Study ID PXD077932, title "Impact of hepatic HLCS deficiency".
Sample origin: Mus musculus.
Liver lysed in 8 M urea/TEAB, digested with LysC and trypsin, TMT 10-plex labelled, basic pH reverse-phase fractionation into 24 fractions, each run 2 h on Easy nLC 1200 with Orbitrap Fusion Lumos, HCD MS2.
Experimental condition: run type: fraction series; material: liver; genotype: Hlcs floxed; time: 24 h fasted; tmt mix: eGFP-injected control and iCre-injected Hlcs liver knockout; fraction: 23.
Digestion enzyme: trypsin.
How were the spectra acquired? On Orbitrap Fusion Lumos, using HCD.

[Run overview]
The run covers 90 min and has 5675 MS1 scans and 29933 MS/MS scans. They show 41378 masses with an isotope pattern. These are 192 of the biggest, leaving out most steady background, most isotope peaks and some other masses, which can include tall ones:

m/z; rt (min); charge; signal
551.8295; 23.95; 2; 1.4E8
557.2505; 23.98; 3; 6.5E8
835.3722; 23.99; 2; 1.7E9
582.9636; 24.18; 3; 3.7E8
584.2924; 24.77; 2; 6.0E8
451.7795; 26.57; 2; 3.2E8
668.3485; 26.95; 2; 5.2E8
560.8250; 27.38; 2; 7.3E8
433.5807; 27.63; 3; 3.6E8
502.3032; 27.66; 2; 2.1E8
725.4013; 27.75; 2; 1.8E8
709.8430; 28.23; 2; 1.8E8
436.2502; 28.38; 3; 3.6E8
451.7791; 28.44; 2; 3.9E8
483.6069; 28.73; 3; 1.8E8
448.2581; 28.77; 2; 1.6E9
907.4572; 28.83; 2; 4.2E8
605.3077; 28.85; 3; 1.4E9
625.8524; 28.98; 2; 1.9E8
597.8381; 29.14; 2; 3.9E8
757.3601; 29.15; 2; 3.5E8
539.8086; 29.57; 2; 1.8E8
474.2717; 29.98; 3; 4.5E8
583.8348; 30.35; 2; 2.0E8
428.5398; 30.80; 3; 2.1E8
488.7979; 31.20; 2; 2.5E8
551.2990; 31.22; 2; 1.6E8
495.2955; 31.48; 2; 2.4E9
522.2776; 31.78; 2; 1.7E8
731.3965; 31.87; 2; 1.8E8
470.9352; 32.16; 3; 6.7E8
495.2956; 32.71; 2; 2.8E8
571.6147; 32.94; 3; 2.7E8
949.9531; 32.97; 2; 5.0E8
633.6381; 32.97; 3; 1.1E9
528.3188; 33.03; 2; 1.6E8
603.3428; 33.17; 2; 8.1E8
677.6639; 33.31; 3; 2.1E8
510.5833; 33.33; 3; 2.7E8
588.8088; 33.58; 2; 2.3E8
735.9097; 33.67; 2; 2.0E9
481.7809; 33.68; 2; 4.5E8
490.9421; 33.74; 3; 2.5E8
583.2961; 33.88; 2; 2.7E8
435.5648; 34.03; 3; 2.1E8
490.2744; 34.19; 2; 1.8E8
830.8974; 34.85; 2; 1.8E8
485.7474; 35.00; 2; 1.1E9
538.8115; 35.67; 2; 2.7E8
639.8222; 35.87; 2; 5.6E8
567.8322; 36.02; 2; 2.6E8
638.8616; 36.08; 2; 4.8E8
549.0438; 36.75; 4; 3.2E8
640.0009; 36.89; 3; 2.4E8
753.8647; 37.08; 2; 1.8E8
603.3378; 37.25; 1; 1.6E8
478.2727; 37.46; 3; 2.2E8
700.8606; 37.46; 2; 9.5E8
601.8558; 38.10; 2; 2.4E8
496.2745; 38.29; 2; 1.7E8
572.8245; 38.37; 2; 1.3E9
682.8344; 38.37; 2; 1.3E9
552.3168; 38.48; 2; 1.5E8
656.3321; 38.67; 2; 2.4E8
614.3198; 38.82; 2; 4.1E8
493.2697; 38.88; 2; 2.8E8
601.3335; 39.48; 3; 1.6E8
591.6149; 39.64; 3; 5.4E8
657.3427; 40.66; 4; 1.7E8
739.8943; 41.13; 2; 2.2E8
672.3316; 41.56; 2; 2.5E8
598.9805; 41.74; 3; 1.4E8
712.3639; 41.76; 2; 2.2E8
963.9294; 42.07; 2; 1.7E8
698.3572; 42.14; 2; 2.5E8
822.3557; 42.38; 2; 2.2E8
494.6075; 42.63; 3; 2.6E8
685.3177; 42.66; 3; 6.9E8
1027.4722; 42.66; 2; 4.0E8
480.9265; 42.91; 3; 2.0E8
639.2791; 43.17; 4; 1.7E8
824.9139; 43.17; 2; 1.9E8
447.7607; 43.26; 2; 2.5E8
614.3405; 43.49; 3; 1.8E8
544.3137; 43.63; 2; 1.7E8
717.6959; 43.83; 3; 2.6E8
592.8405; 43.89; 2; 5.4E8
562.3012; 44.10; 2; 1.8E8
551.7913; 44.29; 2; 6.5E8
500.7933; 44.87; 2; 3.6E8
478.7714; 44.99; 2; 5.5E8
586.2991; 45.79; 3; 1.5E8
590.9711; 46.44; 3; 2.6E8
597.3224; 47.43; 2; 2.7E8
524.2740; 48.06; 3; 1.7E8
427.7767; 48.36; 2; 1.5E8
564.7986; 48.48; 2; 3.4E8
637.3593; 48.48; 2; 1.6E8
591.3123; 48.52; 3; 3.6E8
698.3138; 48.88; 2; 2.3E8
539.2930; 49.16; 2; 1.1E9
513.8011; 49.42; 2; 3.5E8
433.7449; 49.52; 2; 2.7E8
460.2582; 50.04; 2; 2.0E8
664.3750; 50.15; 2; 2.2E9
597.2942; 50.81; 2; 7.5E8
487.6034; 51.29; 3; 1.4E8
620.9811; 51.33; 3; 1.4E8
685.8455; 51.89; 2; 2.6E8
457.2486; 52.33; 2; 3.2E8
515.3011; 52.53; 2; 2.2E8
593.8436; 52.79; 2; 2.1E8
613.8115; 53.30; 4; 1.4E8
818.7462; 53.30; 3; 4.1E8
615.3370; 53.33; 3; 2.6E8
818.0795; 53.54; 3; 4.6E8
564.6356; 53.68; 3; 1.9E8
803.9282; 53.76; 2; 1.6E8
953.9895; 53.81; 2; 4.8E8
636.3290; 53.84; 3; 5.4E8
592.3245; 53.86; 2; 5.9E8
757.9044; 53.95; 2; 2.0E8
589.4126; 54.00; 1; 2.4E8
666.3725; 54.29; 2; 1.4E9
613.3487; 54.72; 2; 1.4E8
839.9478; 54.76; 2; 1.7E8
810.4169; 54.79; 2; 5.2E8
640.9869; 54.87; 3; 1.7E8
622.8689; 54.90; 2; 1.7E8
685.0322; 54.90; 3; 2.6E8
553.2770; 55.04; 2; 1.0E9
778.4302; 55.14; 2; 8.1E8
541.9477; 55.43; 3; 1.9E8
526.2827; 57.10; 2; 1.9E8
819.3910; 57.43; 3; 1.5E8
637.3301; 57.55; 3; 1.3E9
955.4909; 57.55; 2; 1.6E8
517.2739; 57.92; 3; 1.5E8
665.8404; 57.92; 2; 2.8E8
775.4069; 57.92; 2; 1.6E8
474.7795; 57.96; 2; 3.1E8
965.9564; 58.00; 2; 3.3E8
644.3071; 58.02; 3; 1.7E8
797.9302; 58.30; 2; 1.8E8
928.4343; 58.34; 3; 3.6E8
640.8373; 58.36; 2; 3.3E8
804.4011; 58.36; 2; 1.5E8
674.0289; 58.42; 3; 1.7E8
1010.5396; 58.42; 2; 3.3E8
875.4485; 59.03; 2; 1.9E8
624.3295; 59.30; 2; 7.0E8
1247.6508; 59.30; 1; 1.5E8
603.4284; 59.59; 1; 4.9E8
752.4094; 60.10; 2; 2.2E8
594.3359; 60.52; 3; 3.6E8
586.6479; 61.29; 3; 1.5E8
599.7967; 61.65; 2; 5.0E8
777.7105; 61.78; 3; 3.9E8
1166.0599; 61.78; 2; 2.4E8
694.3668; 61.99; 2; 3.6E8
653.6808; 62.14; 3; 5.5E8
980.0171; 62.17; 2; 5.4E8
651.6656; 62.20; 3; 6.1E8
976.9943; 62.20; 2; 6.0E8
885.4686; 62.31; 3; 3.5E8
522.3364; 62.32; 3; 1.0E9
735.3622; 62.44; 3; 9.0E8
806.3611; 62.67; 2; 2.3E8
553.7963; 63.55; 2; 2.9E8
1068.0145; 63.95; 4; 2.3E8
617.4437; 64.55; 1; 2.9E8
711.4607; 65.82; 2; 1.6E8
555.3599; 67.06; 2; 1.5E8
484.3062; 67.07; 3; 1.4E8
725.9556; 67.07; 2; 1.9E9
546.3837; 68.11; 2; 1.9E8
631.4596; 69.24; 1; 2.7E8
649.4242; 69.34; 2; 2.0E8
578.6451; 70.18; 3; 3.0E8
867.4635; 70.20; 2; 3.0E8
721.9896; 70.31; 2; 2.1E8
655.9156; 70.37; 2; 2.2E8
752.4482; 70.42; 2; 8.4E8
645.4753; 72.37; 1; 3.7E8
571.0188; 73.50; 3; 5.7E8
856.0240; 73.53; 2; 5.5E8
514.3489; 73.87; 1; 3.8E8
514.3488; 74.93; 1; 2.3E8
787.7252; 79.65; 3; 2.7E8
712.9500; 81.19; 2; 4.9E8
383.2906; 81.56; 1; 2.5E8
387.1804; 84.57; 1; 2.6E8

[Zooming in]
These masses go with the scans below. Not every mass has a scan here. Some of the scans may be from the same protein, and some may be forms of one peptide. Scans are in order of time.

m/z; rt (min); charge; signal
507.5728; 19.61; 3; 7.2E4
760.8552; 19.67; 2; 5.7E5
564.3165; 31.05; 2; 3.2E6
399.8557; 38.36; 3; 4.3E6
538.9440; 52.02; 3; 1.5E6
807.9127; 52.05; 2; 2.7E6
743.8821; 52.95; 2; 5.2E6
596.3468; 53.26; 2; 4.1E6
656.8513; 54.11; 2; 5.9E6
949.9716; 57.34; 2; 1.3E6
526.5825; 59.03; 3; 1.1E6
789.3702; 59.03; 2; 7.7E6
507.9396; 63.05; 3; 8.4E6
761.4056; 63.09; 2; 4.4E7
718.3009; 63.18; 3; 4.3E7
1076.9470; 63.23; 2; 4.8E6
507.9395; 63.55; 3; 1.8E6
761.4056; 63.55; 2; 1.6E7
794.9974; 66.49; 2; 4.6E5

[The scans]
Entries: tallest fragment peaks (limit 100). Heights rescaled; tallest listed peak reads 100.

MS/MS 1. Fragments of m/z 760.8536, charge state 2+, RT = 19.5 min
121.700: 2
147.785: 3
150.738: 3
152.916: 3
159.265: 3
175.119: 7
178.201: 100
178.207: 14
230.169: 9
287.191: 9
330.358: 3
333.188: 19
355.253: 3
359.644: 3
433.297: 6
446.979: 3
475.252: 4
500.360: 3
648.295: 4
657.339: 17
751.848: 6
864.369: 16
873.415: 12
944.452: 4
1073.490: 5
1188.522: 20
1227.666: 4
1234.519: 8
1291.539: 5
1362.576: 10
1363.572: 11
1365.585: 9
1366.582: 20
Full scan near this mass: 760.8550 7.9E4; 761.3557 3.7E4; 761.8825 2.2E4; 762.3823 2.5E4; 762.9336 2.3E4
Top hit: (tmt)-GPASDSEAEDASR
ID confidence: high
From: Protein IWS1 homolog (Iws1, Q8C1D8)
Annotated peaks:
mz,ion
175.119,y1
333.188,y3
648.295,y6
864.369,y8
1234.519,y12
287.191,b1
657.339,b5
873.415,b7
944.452,b8
1073.490,b9
1188.522,b10
751.848,precursor-H2O++
230.169,intact tag

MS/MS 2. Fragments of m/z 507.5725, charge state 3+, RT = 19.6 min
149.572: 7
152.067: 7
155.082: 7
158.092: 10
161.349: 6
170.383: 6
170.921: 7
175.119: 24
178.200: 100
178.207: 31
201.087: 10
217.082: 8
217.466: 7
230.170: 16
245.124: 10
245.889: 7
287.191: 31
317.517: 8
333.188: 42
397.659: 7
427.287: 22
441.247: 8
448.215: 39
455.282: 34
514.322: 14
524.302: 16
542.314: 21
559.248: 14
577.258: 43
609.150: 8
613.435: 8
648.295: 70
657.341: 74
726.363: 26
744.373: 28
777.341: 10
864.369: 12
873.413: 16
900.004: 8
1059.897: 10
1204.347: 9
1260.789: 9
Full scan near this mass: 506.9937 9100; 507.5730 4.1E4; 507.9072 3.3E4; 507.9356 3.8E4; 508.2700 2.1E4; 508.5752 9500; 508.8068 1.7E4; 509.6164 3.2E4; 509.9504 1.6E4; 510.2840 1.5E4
Same neutral mass as scan 1, at another charge and at about the same time. Recurring here: scan 1's b1, b5, b7, y1, y3, y6 and y8.
Top hit: (tmt)-GPASDSEAEDASR
ID confidence: high
From: Protein IWS1 homolog (Iws1, Q8C1D8)
Annotated peaks:
mz,ion
175.119,y1
333.188,y3
448.215,y4
577.258,y5
648.295,y6
777.341,y7
864.369,y8
287.191,b1
455.282,b3
542.314,b4
657.341,b5
744.373,b6
873.413,b7
158.092,y1-NH3
245.124,y2-NH3
559.248,y5-H2O
524.302,b4-H2O
726.363,b6-H2O
427.287,a3
514.322,a4
201.087,internal-EA
217.082,internal-SE
230.170,intact tag

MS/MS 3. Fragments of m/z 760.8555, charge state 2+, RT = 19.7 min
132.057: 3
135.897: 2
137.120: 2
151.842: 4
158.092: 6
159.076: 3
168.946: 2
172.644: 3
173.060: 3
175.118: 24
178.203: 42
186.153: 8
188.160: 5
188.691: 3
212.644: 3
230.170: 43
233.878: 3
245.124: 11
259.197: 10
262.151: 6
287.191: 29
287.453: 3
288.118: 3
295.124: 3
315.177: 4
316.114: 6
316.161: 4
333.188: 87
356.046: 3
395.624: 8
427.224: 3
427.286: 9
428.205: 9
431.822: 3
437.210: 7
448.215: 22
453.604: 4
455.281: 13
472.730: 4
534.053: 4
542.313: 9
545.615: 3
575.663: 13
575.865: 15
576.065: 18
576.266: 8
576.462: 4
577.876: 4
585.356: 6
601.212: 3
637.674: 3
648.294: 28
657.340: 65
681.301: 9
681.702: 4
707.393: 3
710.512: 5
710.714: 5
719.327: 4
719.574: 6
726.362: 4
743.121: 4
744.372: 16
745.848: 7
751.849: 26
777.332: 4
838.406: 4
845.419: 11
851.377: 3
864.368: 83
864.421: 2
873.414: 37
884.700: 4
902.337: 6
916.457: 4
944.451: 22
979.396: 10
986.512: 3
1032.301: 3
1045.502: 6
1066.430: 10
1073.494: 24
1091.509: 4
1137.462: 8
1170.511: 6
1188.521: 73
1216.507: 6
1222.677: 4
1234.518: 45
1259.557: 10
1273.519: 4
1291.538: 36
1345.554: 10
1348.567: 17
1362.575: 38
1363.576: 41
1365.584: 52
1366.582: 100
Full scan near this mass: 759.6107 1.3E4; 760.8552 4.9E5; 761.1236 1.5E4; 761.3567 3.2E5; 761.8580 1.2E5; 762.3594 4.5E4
Same neutral mass as scan 2, at another charge and at about the same time. The peaks in common include that scan's b6, b7, y1, y3, y4, y6, y7 and y8.
Top hit: (tmt)-GPASDSEAEDASR
ID confidence: high
From: Protein IWS1 homolog (Iws1, Q8C1D8)
Annotated peaks:
mz,ion
175.118,y1
262.151,y2
333.188,y3
448.215,y4
648.294,y6
777.332,y7
864.368,y8
979.396,y9
1066.430,y10
1137.462,y11
1234.518,y12
287.191,b1
455.281,b3
542.313,b4
657.340,b5
744.372,b6
873.414,b7
944.451,b8
1073.494,b9
1188.521,b10
1259.557,b11
158.092,y1-NH3
245.124,y2-NH3
315.177,y3-H2O
316.161,y3-NH3
1216.507,y12-H2O
726.362,b6-H2O
1170.511,b10-H2O
259.197,a1
427.286,a3
845.419,a7
916.457,a8
1045.502,a9
751.849,precursor-H2O++
159.076,internal-AS
288.118,internal-SEA
316.114,internal-AED
230.170,intact tag

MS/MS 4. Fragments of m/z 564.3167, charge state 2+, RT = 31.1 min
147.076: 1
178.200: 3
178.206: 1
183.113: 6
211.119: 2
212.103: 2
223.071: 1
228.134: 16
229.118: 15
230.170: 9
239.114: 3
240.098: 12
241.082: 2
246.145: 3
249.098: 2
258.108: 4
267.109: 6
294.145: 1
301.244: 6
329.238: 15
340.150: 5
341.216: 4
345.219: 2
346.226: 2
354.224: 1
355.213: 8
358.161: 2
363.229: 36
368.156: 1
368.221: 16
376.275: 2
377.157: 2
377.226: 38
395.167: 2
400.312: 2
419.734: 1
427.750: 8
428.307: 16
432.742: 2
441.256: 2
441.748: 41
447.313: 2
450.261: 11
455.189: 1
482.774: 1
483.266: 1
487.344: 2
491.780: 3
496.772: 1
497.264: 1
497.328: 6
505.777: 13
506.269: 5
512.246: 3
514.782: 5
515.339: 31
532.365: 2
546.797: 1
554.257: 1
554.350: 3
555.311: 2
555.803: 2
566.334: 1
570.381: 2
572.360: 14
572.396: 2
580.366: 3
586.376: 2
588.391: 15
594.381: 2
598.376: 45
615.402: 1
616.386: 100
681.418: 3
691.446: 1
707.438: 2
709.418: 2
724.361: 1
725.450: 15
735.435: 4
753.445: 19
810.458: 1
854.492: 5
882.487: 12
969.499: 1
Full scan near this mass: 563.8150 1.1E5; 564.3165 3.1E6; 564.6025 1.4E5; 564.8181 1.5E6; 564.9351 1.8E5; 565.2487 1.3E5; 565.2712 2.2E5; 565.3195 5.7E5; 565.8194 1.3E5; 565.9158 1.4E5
Top hit: (tmt)-VVSTHEQV
ID confidence: high
From: Keratin, type I cytoskeletal 14 (Krt14, Q61781) (or a close relative), a common contaminant
Annotated peaks:
mz,ion
246.145,y2
512.246,y4
329.238,b1
428.307,b2
515.339,b3
616.386,b4
753.445,b5
377.226,b5++
882.487,b6
441.748,b6++
505.777,b7++
228.134,y2-H2O
229.118,y2-NH3
358.161,y3-NH3
497.328,b3-H2O
598.376,b4-H2O
735.435,b5-H2O
368.221,b5-H2O++
432.742,b6-H2O++
496.772,b7-H2O++
497.264,b7-NH3++
301.244,a1
400.312,a2
487.344,a3
588.391,a4
725.450,a5
854.492,a6
555.311,precursor-H2O++
555.803,precursor-NH3++
211.119,internal-TH-CO
239.114,internal-TH
240.098,internal-EQ-H2O
249.098,internal-HE-H2O
258.108,internal-EQ
267.109,internal-HE
368.156,internal-THE
377.157,internal-HEQ-H2O
395.167,internal-HEQ
455.189,internal-STHE
230.170,intact tag

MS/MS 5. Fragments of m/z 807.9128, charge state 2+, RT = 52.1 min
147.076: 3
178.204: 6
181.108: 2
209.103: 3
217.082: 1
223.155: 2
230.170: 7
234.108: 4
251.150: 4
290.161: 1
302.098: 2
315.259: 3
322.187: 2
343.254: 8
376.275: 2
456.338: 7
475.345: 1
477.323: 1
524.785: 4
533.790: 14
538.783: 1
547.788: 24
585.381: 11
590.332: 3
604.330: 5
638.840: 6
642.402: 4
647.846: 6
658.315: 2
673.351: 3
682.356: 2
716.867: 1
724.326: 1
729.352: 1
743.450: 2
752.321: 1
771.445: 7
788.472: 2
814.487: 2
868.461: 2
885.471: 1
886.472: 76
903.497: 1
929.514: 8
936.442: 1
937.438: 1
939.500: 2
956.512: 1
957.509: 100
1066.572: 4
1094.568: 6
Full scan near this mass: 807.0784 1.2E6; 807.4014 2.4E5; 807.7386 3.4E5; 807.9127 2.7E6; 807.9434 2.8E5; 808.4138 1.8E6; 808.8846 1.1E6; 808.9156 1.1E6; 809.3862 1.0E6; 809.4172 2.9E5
Top hit: (tmt)-LLEGEDAHLSSSQ
ID confidence: high
From: Keratin, type I cytoskeletal 14 (Krt14, Q61781) (or a close relative), a common contaminant
Annotated peaks:
mz,ion
147.076,y1
234.108,y2
658.315,y6
729.352,y7
343.254,b1
456.338,b2
585.381,b3
642.402,b4
771.445,b5
886.472,b6
957.509,b7
1094.568,b8
547.788,b8++
604.330,b9++
647.846,b10++
217.082,y2-NH3
868.461,b6-H2O
939.500,b7-H2O
538.783,b8-H2O++
638.840,b10-H2O++
682.356,b11-H2O++
315.259,a1
743.450,a5
929.514,a7
1066.572,a8
181.108,internal-AH-CO
209.103,internal-AH
223.155,internal-HL-CO
251.150,internal-HL
302.098,internal-GED
322.187,internal-AHL
230.170,intact tag

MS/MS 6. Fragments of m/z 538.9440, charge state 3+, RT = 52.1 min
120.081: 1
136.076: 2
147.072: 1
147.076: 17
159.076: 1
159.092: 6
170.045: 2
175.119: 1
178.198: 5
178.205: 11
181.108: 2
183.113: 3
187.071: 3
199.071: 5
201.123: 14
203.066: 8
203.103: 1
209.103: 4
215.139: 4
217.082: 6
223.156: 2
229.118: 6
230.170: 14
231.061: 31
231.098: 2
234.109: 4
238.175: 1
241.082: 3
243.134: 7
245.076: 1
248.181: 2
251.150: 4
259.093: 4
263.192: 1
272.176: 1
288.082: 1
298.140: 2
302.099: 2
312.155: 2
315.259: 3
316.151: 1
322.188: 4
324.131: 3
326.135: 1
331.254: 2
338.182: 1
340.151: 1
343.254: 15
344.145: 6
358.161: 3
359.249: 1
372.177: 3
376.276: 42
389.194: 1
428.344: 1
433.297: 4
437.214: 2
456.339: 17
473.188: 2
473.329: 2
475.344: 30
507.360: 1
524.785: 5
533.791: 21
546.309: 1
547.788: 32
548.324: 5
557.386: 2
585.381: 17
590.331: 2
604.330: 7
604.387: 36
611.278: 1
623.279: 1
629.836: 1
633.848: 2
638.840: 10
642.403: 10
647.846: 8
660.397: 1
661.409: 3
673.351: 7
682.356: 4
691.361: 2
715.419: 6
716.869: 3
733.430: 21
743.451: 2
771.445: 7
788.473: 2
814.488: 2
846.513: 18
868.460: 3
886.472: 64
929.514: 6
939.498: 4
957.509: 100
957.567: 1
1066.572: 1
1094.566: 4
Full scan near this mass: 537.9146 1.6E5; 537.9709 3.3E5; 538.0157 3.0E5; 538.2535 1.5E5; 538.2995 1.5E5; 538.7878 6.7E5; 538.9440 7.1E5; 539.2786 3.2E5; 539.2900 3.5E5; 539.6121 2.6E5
The same neutral mass as scan 5, at another charge and at about the same time. Recurring here: scan 5's b6, b7, b8, b8++, b9++, b10++, y1 and y2.
Top hit: (tmt)-LLEGEDAHLSSSQ
ID confidence: high
From: Keratin, type I cytoskeletal 14 (Krt14, Q61781) (or a close relative), a common contaminant
Annotated peaks:
mz,ion
147.076,y1
234.109,y2
343.254,b1
456.339,b2
585.381,b3
642.403,b4
771.445,b5
886.472,b6
957.509,b7
1094.566,b8
547.788,b8++
604.330,b9++
647.846,b10++
691.361,b11++
217.082,y2-NH3
868.460,b6-H2O
939.498,b7-H2O
638.840,b10-H2O++
682.356,b11-H2O++
315.259,a1
428.344,a2
557.386,a3
743.451,a5
929.514,a7
1066.572,a8
159.076,internal-EG-CO
181.108,internal-AH-CO
183.113,internal-LS-H2O
187.071,internal-EG
201.123,internal-LS
209.103,internal-AH
215.139,internal-LE-CO
223.156,internal-HL-CO
243.134,internal-LE
245.076,internal-ED
251.150,internal-HL
302.099,internal-GED
322.188,internal-AHL
324.131,internal-DAH
338.182,internal-HLS
437.214,internal-DAHL
230.170,intact tag

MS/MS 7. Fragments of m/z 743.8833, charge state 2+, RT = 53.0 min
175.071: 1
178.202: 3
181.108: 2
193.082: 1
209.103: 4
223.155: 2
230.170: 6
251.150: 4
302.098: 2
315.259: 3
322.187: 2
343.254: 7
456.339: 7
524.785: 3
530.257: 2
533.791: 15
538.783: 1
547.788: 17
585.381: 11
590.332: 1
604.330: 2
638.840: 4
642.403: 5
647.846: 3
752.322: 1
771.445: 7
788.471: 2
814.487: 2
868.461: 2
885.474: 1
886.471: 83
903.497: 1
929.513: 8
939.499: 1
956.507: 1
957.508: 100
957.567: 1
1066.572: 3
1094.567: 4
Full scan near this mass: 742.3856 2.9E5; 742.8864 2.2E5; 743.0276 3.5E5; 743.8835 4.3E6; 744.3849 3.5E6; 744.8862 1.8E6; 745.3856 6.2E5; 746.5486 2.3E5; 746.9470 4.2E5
Compared with scan 6, this peptide measures about 128.06 Da lighter. Recurring here: that scan's b4, b5, b6, b7, b8, b8++, b9++ and b10++.
Top hit: (tmt)-LLEGEDAHLSSS
ID confidence: high
From: Keratin, type I cytoskeletal 14 (Krt14, Q61781) (or a close relative), a common contaminant
Annotated peaks:
mz,ion
193.082,y2
530.257,y5
343.254,b1
456.339,b2
585.381,b3
642.403,b4
771.445,b5
886.471,b6
957.508,b7
1094.567,b8
547.788,b8++
604.330,b9++
647.846,b10++
175.071,y2-H2O
868.461,b6-H2O
939.499,b7-H2O
538.783,b8-H2O++
638.840,b10-H2O++
315.259,a1
929.513,a7
1066.572,a8
181.108,internal-AH-CO
209.103,internal-AH
223.155,internal-HL-CO
251.150,internal-HL
302.098,internal-GED
322.187,internal-AHL
230.170,intact tag

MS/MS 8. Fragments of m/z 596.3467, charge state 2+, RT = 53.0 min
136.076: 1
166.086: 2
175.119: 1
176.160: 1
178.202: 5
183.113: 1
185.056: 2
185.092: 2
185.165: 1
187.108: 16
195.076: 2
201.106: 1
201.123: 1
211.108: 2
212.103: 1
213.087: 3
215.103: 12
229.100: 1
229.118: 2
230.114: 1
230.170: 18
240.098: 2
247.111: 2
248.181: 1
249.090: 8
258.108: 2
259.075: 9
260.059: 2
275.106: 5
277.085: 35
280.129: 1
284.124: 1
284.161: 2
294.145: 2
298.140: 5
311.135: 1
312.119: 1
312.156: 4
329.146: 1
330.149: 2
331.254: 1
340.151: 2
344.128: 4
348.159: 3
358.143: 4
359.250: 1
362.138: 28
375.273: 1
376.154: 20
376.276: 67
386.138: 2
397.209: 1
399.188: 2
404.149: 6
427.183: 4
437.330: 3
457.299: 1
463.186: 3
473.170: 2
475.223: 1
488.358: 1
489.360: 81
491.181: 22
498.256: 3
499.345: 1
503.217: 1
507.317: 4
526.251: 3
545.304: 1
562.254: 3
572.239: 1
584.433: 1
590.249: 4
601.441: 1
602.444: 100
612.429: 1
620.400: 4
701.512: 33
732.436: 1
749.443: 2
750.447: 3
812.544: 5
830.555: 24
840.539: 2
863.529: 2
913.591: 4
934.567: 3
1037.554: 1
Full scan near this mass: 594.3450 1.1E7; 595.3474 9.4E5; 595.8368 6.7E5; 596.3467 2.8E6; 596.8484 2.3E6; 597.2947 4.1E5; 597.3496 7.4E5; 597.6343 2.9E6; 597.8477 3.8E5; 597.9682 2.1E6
Top hit: (ac)-MSTLDLIK(tmt)
ID confidence: medium
Lower-ranked matches: (ac)-MSTLLDIK(tmt) (very low)
These differ by one swap of neighbours.
Annotated peaks (first sequence):
mz,ion
376.276,y1
489.360,y2
602.444,y3
830.555,y5
362.138,b3
475.223,b4
590.249,b5
359.250,y1-NH3
584.433,y3-H2O
812.544,y5-H2O
913.591,y6-H2O
457.299,y6-H2O++
344.128,b3-H2O
572.239,b5-H2O
562.254,a5
201.123,internal-LD-CO
229.118,internal-LD
230.170,intact tag

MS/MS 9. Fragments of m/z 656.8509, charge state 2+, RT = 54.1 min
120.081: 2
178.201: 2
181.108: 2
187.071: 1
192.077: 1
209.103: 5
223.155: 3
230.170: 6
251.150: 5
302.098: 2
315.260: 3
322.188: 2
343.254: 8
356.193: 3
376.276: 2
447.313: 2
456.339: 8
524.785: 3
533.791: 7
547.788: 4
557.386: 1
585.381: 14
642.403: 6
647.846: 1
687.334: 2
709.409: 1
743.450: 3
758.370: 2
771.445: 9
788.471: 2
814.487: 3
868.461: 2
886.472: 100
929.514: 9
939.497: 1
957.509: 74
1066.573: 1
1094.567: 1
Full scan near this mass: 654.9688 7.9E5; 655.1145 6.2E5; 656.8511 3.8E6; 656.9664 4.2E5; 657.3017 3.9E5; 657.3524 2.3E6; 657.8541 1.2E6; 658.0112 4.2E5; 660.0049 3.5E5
Against scan 7, this peptide measures about 174.06 Da lighter. The peaks in common include that scan's b2, b3, b4, b5, b6, b7, b8 and b8++. Shifted by that mass: that scan's y5 to 356.193 (y3 here).
Top hit: (tmt)-LLEGEDAHLS
ID confidence: high
From: Keratin, type I cytoskeletal 14 (Krt14, Q61781) (or a close relative), a common contaminant
Annotated peaks:
mz,ion
356.193,y3
343.254,b1
456.339,b2
585.381,b3
642.403,b4
771.445,b5
886.472,b6
957.509,b7
1094.567,b8
547.788,b8++
868.461,b6-H2O
939.497,b7-H2O
315.260,a1
557.386,a3
743.450,a5
929.514,a7
1066.573,a8
647.846,precursor-H2O++
181.108,internal-AH-CO
187.071,internal-EG
209.103,internal-AH
223.155,internal-HL-CO
251.150,internal-HL
302.098,internal-GED
322.188,internal-AHL
230.170,intact tag

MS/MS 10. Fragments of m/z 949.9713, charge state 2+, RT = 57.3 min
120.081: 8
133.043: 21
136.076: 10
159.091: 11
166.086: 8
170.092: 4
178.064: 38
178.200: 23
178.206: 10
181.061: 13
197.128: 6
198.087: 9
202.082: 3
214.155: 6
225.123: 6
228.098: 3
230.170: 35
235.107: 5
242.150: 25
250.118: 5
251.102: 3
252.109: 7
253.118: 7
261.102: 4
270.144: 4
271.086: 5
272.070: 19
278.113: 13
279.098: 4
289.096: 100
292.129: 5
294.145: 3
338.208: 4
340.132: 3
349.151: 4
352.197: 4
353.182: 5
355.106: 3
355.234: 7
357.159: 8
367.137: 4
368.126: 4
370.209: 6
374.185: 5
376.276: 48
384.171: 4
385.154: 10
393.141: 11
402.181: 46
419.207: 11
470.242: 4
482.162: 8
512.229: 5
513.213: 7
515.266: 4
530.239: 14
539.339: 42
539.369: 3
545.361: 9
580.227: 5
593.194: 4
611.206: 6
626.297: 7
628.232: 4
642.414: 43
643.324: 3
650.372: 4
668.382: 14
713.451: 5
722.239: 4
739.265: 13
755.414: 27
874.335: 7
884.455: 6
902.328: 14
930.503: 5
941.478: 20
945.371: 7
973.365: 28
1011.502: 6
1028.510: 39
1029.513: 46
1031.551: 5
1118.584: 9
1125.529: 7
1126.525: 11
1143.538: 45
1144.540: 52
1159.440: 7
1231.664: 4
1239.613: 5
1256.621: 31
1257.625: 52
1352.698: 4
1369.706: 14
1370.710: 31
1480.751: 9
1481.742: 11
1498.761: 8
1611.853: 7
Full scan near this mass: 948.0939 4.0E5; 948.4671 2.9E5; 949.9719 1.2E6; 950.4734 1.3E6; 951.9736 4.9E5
Top hit: C(cam)QLQLLDSGESEYK(tmt)
ID confidence: high
From: Protein mono-ADP-ribosyltransferase PARP3 (Parp3, Q3ULW8)
Annotated peaks:
mz,ion
376.276,y1
539.339,y2
668.382,y3
755.414,y4
884.455,y5
941.478,y6
1028.510,y7
1143.538,y8
1256.621,y9
1369.706,y10
289.096,b2
402.181,b3
530.239,b4
643.324,b5
1144.540,b10
650.372,y3-H2O
1125.529,y8-H2O
271.086,b2-H2O
272.070,b2-NH3
384.171,b3-H2O
385.154,b3-NH3
512.229,b4-H2O
513.213,b4-NH3
626.297,b5-NH3
1126.525,b10-H2O
133.043,a1
261.102,a2
374.185,a3
214.155,internal-QL-CO
242.150,internal-QL
355.234,internal-LQL
370.209,internal-QLQ
136.076,imm Y
230.170,intact tag
1029.513,y7 isotope

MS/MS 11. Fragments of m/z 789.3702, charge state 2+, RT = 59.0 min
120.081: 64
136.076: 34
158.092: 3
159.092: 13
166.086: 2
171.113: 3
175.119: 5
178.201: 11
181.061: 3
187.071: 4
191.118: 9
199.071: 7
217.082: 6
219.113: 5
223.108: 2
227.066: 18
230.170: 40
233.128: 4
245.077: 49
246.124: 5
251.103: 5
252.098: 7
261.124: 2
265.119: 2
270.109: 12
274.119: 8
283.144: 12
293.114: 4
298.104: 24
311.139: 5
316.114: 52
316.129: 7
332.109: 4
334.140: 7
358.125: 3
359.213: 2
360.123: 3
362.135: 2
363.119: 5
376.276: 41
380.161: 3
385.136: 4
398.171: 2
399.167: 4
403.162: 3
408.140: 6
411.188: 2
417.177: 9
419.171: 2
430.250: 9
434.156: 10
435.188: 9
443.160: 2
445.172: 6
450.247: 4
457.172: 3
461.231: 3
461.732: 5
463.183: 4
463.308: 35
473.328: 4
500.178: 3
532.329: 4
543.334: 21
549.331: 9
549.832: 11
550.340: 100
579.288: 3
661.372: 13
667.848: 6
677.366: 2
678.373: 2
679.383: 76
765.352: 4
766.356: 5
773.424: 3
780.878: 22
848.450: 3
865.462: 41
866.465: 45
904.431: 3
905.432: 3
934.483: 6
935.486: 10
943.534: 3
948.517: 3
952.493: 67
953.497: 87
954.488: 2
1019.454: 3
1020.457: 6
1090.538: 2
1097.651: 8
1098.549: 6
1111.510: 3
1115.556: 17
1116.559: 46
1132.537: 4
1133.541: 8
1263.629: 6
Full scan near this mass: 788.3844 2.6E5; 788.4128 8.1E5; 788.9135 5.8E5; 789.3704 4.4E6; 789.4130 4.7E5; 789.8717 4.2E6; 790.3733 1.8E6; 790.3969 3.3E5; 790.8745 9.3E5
Top hit: EDAFYSWESSK(tmt)
ID confidence: high
From: Eukaryotic translation initiation factor 4 gamma 1 (Eif4g1, Q6NZJ6)
Annotated peaks:
mz,ion
376.276,y1
463.308,y2
550.340,y3
679.383,y4
865.462,y5
952.493,y6
1115.556,y7
245.077,b2
316.114,b3
463.183,b4
532.329,y3-H2O
661.372,y4-H2O
934.483,y6-H2O
227.066,b2-H2O
298.104,b3-H2O
445.172,b4-H2O
217.082,a2
435.188,a4
187.071,internal-DA
191.118,internal-AF-CO
219.113,internal-AF
223.108,internal-YS-CO
246.124,internal-SW-CO
251.103,internal-YS
274.119,internal-SW
283.144,internal-FY-CO
311.139,internal-FY
316.129,internal-WE
334.140,internal-DAF
380.161,internal-FYS-H2O
398.171,internal-FYS
403.162,internal-SWE
120.081,imm F
136.076,imm Y
159.092,imm W
230.170,intact tag
866.465,y5 isotope

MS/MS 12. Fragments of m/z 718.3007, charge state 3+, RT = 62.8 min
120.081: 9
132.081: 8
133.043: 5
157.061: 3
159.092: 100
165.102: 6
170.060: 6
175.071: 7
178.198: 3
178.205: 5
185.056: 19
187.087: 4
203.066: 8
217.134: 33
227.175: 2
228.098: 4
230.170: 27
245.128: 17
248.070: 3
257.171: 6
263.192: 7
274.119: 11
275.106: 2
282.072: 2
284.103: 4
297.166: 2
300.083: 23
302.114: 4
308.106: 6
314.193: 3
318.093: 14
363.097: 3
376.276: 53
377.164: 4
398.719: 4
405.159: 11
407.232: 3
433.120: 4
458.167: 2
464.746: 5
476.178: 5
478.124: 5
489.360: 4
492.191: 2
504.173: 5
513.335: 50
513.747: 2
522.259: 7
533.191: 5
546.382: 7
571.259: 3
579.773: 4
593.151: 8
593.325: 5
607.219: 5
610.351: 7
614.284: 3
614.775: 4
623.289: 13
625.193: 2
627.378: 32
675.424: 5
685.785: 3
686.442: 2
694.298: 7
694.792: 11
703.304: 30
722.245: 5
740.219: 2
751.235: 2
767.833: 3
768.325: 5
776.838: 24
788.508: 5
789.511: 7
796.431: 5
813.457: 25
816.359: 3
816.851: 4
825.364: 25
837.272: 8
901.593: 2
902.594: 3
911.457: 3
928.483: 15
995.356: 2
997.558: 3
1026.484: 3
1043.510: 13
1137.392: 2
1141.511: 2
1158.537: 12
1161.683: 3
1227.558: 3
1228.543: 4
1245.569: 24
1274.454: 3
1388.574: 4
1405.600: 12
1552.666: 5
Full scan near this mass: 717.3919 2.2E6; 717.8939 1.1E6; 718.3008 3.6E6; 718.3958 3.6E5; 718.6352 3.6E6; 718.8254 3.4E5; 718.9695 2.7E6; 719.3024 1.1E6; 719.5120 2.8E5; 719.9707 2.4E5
Top hit: DSDWPFC(cam)SDDDWNHK(tmt)
ID confidence: high
From: Fibrinogen alpha chain (Fga, E9PV24)
Annotated peaks:
mz,ion
376.276,y1
513.335,y2
257.171,y2++
627.378,y3
314.193,y3++
813.457,y4
407.232,y4++
928.483,y5
464.746,y5++
1043.510,y6
522.259,y6++
1158.537,y7
579.773,y7++
1245.569,y8
623.289,y8++
1405.600,y9
703.304,y9++
1552.666,y10
776.838,y10++
825.364,y11++
203.066,b2
318.093,b3
504.173,b4
995.356,b8
610.351,y3-NH3
796.431,y4-NH3
398.719,y4-NH3++
911.457,y5-NH3
1026.484,y6-NH3
513.747,y6-NH3++
1141.511,y7-NH3
571.259,y7-NH3++
1227.558,y8-H2O
1228.543,y8-NH3
614.284,y8-H2O++
614.775,y8-NH3++
1388.574,y9-NH3
694.298,y9-H2O++
694.792,y9-NH3++
767.833,y10-H2O++
768.325,y10-NH3++
816.359,y11-H2O++
816.851,y11-NH3++
185.056,b2-H2O
300.083,b3-H2O
175.071,a2
476.178,a4
217.134,internal-PF-CO
245.128,internal-PF
248.070,internal-C(cam)S
274.119,internal-DW-CO
302.114,internal-DW
308.106,internal-FC(cam)
363.097,internal-C(cam)SD
405.159,internal-PFC(cam)
433.120,internal-SDDD
478.124,internal-C(cam)SDD
492.191,internal-PFC(cam)S
607.219,internal-PFC(cam)SD
722.245,internal-PFC(cam)SDD
120.081,imm F
133.043,imm C(cam)
159.092,imm W
230.170,intact tag

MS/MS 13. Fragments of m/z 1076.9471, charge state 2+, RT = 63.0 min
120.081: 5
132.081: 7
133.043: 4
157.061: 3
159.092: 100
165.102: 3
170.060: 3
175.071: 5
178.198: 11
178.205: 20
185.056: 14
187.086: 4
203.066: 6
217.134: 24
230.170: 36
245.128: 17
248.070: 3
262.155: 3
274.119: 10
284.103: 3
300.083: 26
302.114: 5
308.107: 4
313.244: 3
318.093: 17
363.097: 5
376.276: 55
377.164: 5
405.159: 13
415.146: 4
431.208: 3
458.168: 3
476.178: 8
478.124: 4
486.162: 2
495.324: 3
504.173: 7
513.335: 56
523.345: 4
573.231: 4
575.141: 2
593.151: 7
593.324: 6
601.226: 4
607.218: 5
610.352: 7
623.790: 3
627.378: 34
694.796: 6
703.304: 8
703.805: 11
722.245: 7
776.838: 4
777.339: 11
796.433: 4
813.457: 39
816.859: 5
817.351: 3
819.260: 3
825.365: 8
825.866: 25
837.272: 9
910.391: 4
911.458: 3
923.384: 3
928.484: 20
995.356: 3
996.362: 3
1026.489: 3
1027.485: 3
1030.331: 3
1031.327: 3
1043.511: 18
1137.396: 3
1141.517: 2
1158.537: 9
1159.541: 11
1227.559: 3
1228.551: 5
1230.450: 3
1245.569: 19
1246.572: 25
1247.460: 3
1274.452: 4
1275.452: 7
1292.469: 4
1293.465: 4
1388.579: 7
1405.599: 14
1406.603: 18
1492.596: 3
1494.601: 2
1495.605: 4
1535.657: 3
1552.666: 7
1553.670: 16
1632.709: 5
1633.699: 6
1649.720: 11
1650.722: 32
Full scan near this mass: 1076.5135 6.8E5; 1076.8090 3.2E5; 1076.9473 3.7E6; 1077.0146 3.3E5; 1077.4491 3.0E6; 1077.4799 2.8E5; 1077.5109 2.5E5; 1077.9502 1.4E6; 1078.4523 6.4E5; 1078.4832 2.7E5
The same neutral mass as scan 12, at another charge and at about the same time. The peaks in common include that scan's y6, y7, y8, y9, y9++, y10, y10++ and y11++.
Top hit: DSDWPFC(cam)SDDDWNHK(tmt)
ID confidence: high
From: Fibrinogen alpha chain (Fga, E9PV24)
Annotated peaks:
mz,ion
376.276,y1
513.335,y2
627.378,y3
813.457,y4
928.484,y5
1043.511,y6
1158.537,y7
1245.569,y8
1405.599,y9
703.304,y9++
1552.666,y10
776.838,y10++
1649.720,y11
825.365,y11++
203.066,b2
318.093,b3
504.173,b4
601.226,b5
995.356,b8
495.324,y2-H2O
610.352,y3-NH3
796.433,y4-NH3
911.458,y5-NH3
1026.489,y6-NH3
1141.517,y7-NH3
1227.559,y8-H2O
1228.551,y8-NH3
1388.579,y9-NH3
694.796,y9-NH3++
1632.709,y11-NH3
185.056,b2-H2O
300.083,b3-H2O
486.162,b4-H2O
175.071,a2
476.178,a4
573.231,a5
217.134,internal-PF-CO
245.128,internal-PF
248.070,internal-C(cam)S
274.119,internal-DW-CO
302.114,internal-DW
308.107,internal-FC(cam)
363.097,internal-C(cam)SD
405.159,internal-PFC(cam)
431.208,internal-WPF
478.124,internal-C(cam)SDD
607.218,internal-PFC(cam)SD
722.245,internal-PFC(cam)SDD
120.081,imm F
133.043,imm C(cam)
159.092,imm W
230.170,intact tag
703.805,y9++ isotope
996.362,b8 isotope
1027.485,y6-NH3 isotope
1159.541,y7 isotope
1246.572,y8 isotope
1406.603,y9 isotope
1633.699,y11-NH3 isotope

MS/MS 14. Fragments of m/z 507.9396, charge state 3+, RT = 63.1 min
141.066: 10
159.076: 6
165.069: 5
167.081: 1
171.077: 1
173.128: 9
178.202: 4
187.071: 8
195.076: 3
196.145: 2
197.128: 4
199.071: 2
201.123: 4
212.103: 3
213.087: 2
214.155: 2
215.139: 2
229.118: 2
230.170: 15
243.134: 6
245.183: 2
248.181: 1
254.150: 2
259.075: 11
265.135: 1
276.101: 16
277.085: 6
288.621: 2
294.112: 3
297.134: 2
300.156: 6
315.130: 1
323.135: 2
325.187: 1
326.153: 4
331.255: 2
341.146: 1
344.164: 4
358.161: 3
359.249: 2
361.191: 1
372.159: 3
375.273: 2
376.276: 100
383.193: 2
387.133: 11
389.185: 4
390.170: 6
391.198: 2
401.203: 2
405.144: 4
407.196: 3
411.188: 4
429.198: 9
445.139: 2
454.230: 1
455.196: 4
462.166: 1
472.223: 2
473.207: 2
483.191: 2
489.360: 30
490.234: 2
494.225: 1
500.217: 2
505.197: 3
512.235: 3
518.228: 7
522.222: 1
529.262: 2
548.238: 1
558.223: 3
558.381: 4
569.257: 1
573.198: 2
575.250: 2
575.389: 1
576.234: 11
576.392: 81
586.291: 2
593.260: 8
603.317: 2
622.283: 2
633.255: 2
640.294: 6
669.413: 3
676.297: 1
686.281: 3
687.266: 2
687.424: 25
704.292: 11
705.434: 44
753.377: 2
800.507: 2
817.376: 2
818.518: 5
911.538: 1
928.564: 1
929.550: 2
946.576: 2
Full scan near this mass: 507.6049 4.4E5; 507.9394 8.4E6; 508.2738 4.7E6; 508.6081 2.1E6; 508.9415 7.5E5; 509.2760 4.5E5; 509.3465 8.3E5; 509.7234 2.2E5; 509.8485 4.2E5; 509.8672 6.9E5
Top hit: ADLEM(ox)QIESLK(tmt)
ID confidence: high
From: Keratin, type I cytoskeletal 14 (Krt14, Q61781) (or a close relative), a common contaminant
Annotated peaks:
mz,ion
376.276,y1
489.360,y2
245.183,y2++
576.392,y3
705.434,y4
818.518,y5
946.576,y6
187.071,b2
300.156,b3
429.198,b4
576.234,b5
704.292,b6
817.376,b7
359.249,y1-NH3
558.381,y3-H2O
687.424,y4-H2O
800.507,y5-H2O
928.564,y6-H2O
929.550,y6-NH3
603.317,y8-NH3++
411.188,b4-H2O
512.235,b5-CH4SO
558.223,b5-H2O
640.294,b6-CH4SO
686.281,b6-H2O
687.266,b6-NH3
753.377,b7-CH4SO
159.076,a2
401.203,a4
548.238,a5
676.297,a6
173.128,internal-SL-CO
201.123,internal-SL
215.139,internal-LE-CO
229.118,internal-DL
243.134,internal-LE
259.075,internal-EM(ox)-H2O
276.101,internal-M(ox)Q
277.085,internal-EM(ox)
358.161,internal-DLE
372.159,internal-LEM(ox)-H2O
387.133,internal-EM(ox)Q-H2O
389.185,internal-M(ox)QI
390.170,internal-LEM(ox)
405.144,internal-EM(ox)Q
505.197,internal-DLEM(ox)
518.228,internal-LEM(ox)Q
230.170,intact tag

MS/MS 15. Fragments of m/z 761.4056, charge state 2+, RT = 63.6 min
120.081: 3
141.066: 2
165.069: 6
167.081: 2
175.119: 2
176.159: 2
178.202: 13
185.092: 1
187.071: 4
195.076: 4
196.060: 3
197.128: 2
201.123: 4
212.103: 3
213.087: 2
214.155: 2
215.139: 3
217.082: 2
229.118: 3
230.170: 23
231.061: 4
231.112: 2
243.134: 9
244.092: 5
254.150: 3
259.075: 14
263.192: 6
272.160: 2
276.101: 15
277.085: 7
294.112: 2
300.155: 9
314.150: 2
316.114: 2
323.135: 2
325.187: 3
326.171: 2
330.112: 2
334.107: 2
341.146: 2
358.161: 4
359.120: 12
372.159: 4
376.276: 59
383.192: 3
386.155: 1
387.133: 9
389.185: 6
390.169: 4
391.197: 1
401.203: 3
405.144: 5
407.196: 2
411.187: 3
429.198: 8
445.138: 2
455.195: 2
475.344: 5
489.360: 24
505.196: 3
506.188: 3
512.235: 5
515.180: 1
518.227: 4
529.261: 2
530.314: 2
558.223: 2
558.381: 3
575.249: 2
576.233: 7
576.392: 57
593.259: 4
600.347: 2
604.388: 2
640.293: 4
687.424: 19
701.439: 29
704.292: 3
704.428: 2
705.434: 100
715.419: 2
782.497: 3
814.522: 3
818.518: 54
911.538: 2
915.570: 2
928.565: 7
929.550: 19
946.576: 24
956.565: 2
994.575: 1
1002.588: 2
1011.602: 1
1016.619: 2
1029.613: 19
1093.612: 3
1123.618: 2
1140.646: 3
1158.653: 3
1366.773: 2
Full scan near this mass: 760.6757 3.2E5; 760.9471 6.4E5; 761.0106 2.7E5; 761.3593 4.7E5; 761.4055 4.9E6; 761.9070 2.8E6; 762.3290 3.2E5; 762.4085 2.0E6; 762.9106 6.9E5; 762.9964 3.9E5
Same neutral mass as scan 14, in a different charge state. Shared peaks include scan 14's b5, b6, y1, y2, y3, y4, y5 and y6.
Top hit: ADLEM(ox)QIESLK(tmt)
ID confidence: high
From: Keratin, type I cytoskeletal 14 (Krt14, Q61781) (or a close relative), a common contaminant
Annotated peaks:
mz,ion
376.276,y1
489.360,y2
576.392,y3
705.434,y4
818.518,y5
946.576,y6
1093.612,y7
187.071,b2
300.155,b3
429.198,b4
576.233,b5
704.292,b6
558.381,y3-H2O
687.424,y4-H2O
928.565,y6-H2O
929.550,y6-NH3
1029.613,y7-CH4SO
1158.653,y8-CH4SO
411.187,b4-H2O
512.235,b5-CH4SO
558.223,b5-H2O
640.293,b6-CH4SO
272.160,a3
401.203,a4
201.123,internal-SL
215.139,internal-LE-CO
217.082,internal-ES
229.118,internal-DL
243.134,internal-LE
259.075,internal-EM(ox)-H2O
276.101,internal-M(ox)Q
277.085,internal-EM(ox)
358.161,internal-DLE
372.159,internal-LEM(ox)-H2O
387.133,internal-EM(ox)Q-H2O
389.185,internal-M(ox)QI
390.169,internal-LEM(ox)
405.144,internal-EM(ox)Q
505.196,internal-DLEM(ox)
518.227,internal-LEM(ox)Q
230.170,intact tag

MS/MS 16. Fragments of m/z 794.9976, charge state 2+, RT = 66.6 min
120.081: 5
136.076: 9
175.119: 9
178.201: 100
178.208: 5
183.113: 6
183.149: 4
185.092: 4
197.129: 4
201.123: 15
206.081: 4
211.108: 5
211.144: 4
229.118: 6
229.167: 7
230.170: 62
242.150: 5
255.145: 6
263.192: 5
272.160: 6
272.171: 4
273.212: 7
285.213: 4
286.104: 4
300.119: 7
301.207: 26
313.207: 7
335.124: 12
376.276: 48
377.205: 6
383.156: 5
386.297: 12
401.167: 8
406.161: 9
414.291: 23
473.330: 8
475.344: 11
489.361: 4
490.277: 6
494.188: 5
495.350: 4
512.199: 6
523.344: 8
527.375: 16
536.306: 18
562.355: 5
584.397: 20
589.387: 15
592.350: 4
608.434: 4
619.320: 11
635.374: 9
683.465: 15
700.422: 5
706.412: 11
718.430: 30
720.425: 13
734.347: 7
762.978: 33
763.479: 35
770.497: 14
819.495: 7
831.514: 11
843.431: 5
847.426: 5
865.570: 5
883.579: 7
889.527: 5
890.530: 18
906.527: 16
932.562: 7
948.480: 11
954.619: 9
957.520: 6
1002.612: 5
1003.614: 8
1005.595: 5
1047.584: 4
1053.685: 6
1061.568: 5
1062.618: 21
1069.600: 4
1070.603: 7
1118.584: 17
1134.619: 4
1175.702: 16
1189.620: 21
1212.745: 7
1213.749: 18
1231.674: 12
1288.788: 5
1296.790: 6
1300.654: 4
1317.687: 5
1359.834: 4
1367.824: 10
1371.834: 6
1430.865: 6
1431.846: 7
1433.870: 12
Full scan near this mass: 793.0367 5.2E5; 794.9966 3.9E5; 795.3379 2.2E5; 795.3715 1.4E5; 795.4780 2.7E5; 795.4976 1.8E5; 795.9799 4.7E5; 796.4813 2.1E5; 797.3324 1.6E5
Top hit: (tmt)-AILGVSLAVC(cam)K(tmt)
ID confidence: high
From: Alpha-enolase (Eno1, P17182) (or a close relative)
Annotated peaks:
mz,ion
376.276,y1
536.306,y2
635.374,y3
706.412,y4
819.495,y5
906.527,y6
1005.595,y7
1062.618,y8
1175.702,y9
1288.788,y10
301.207,b1
414.291,b2
527.375,b3
584.397,b4
683.465,b5
770.497,b6
883.579,b7
954.619,b8
1053.685,b9
865.570,b7-H2O
273.212,a1
386.297,a2
272.160,internal-SLA
230.170,intact tag

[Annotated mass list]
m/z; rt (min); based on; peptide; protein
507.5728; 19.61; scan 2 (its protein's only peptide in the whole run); (tmt)-GPASDSEAEDASR; Iws1 (rests on one peptide)
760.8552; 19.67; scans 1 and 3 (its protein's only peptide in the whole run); (tmt)-GPASDSEAEDASR; Iws1 (rests on one peptide)
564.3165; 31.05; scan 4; (tmt)-VVSTHEQV; Krt14 (or a close relative), a contaminant
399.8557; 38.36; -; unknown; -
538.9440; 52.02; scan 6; (tmt)-LLEGEDAHLSSSQ; Krt14 (or a close relative), a contaminant
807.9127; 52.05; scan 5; (tmt)-LLEGEDAHLSSSQ; Krt14 (or a close relative), a contaminant
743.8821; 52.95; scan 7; (tmt)-LLEGEDAHLSSS; Krt14 (or a close relative), a contaminant
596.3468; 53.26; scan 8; (ac)-MSTLDLIK(tmt) (uncertain); -
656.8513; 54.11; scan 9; (tmt)-LLEGEDAHLS; Krt14 (or a close relative), a contaminant
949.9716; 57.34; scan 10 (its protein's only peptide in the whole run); C(cam)QLQLLDSGESEYK(tmt); Parp3 (rests on one peptide)
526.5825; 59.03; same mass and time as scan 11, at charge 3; EDAFYSWESSK(tmt); Eif4g1
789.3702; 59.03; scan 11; EDAFYSWESSK(tmt); Eif4g1
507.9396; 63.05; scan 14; ADLEM(ox)QIESLK(tmt); Krt14 (or a close relative), a contaminant
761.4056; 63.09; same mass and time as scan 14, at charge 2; ADLEM(ox)QIESLK(tmt); Krt14 (or a close relative), a contaminant
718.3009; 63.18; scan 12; DSDWPFC(cam)SDDDWNHK(tmt); Fga
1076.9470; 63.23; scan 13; DSDWPFC(cam)SDDDWNHK(tmt); Fga
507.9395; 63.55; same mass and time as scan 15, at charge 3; ADLEM(ox)QIESLK(tmt); Krt14 (or a close relative), a contaminant
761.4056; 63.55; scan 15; ADLEM(ox)QIESLK(tmt); Krt14 (or a close relative), a contaminant
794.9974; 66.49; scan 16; (tmt)-AILGVSLAVC(cam)K(tmt); Eno1 (or a close relative)

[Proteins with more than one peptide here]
- Scans 4, 5, 6, 7, 9, 14 and 15: 5 peptides of Keratin, type I cytoskeletal 14 (Krt14, Q61781), a common contaminant. These scans cover residues 239-249, 424-436 and 472-479 of its 484 residues. 1 of the peptides could also come from a close relative.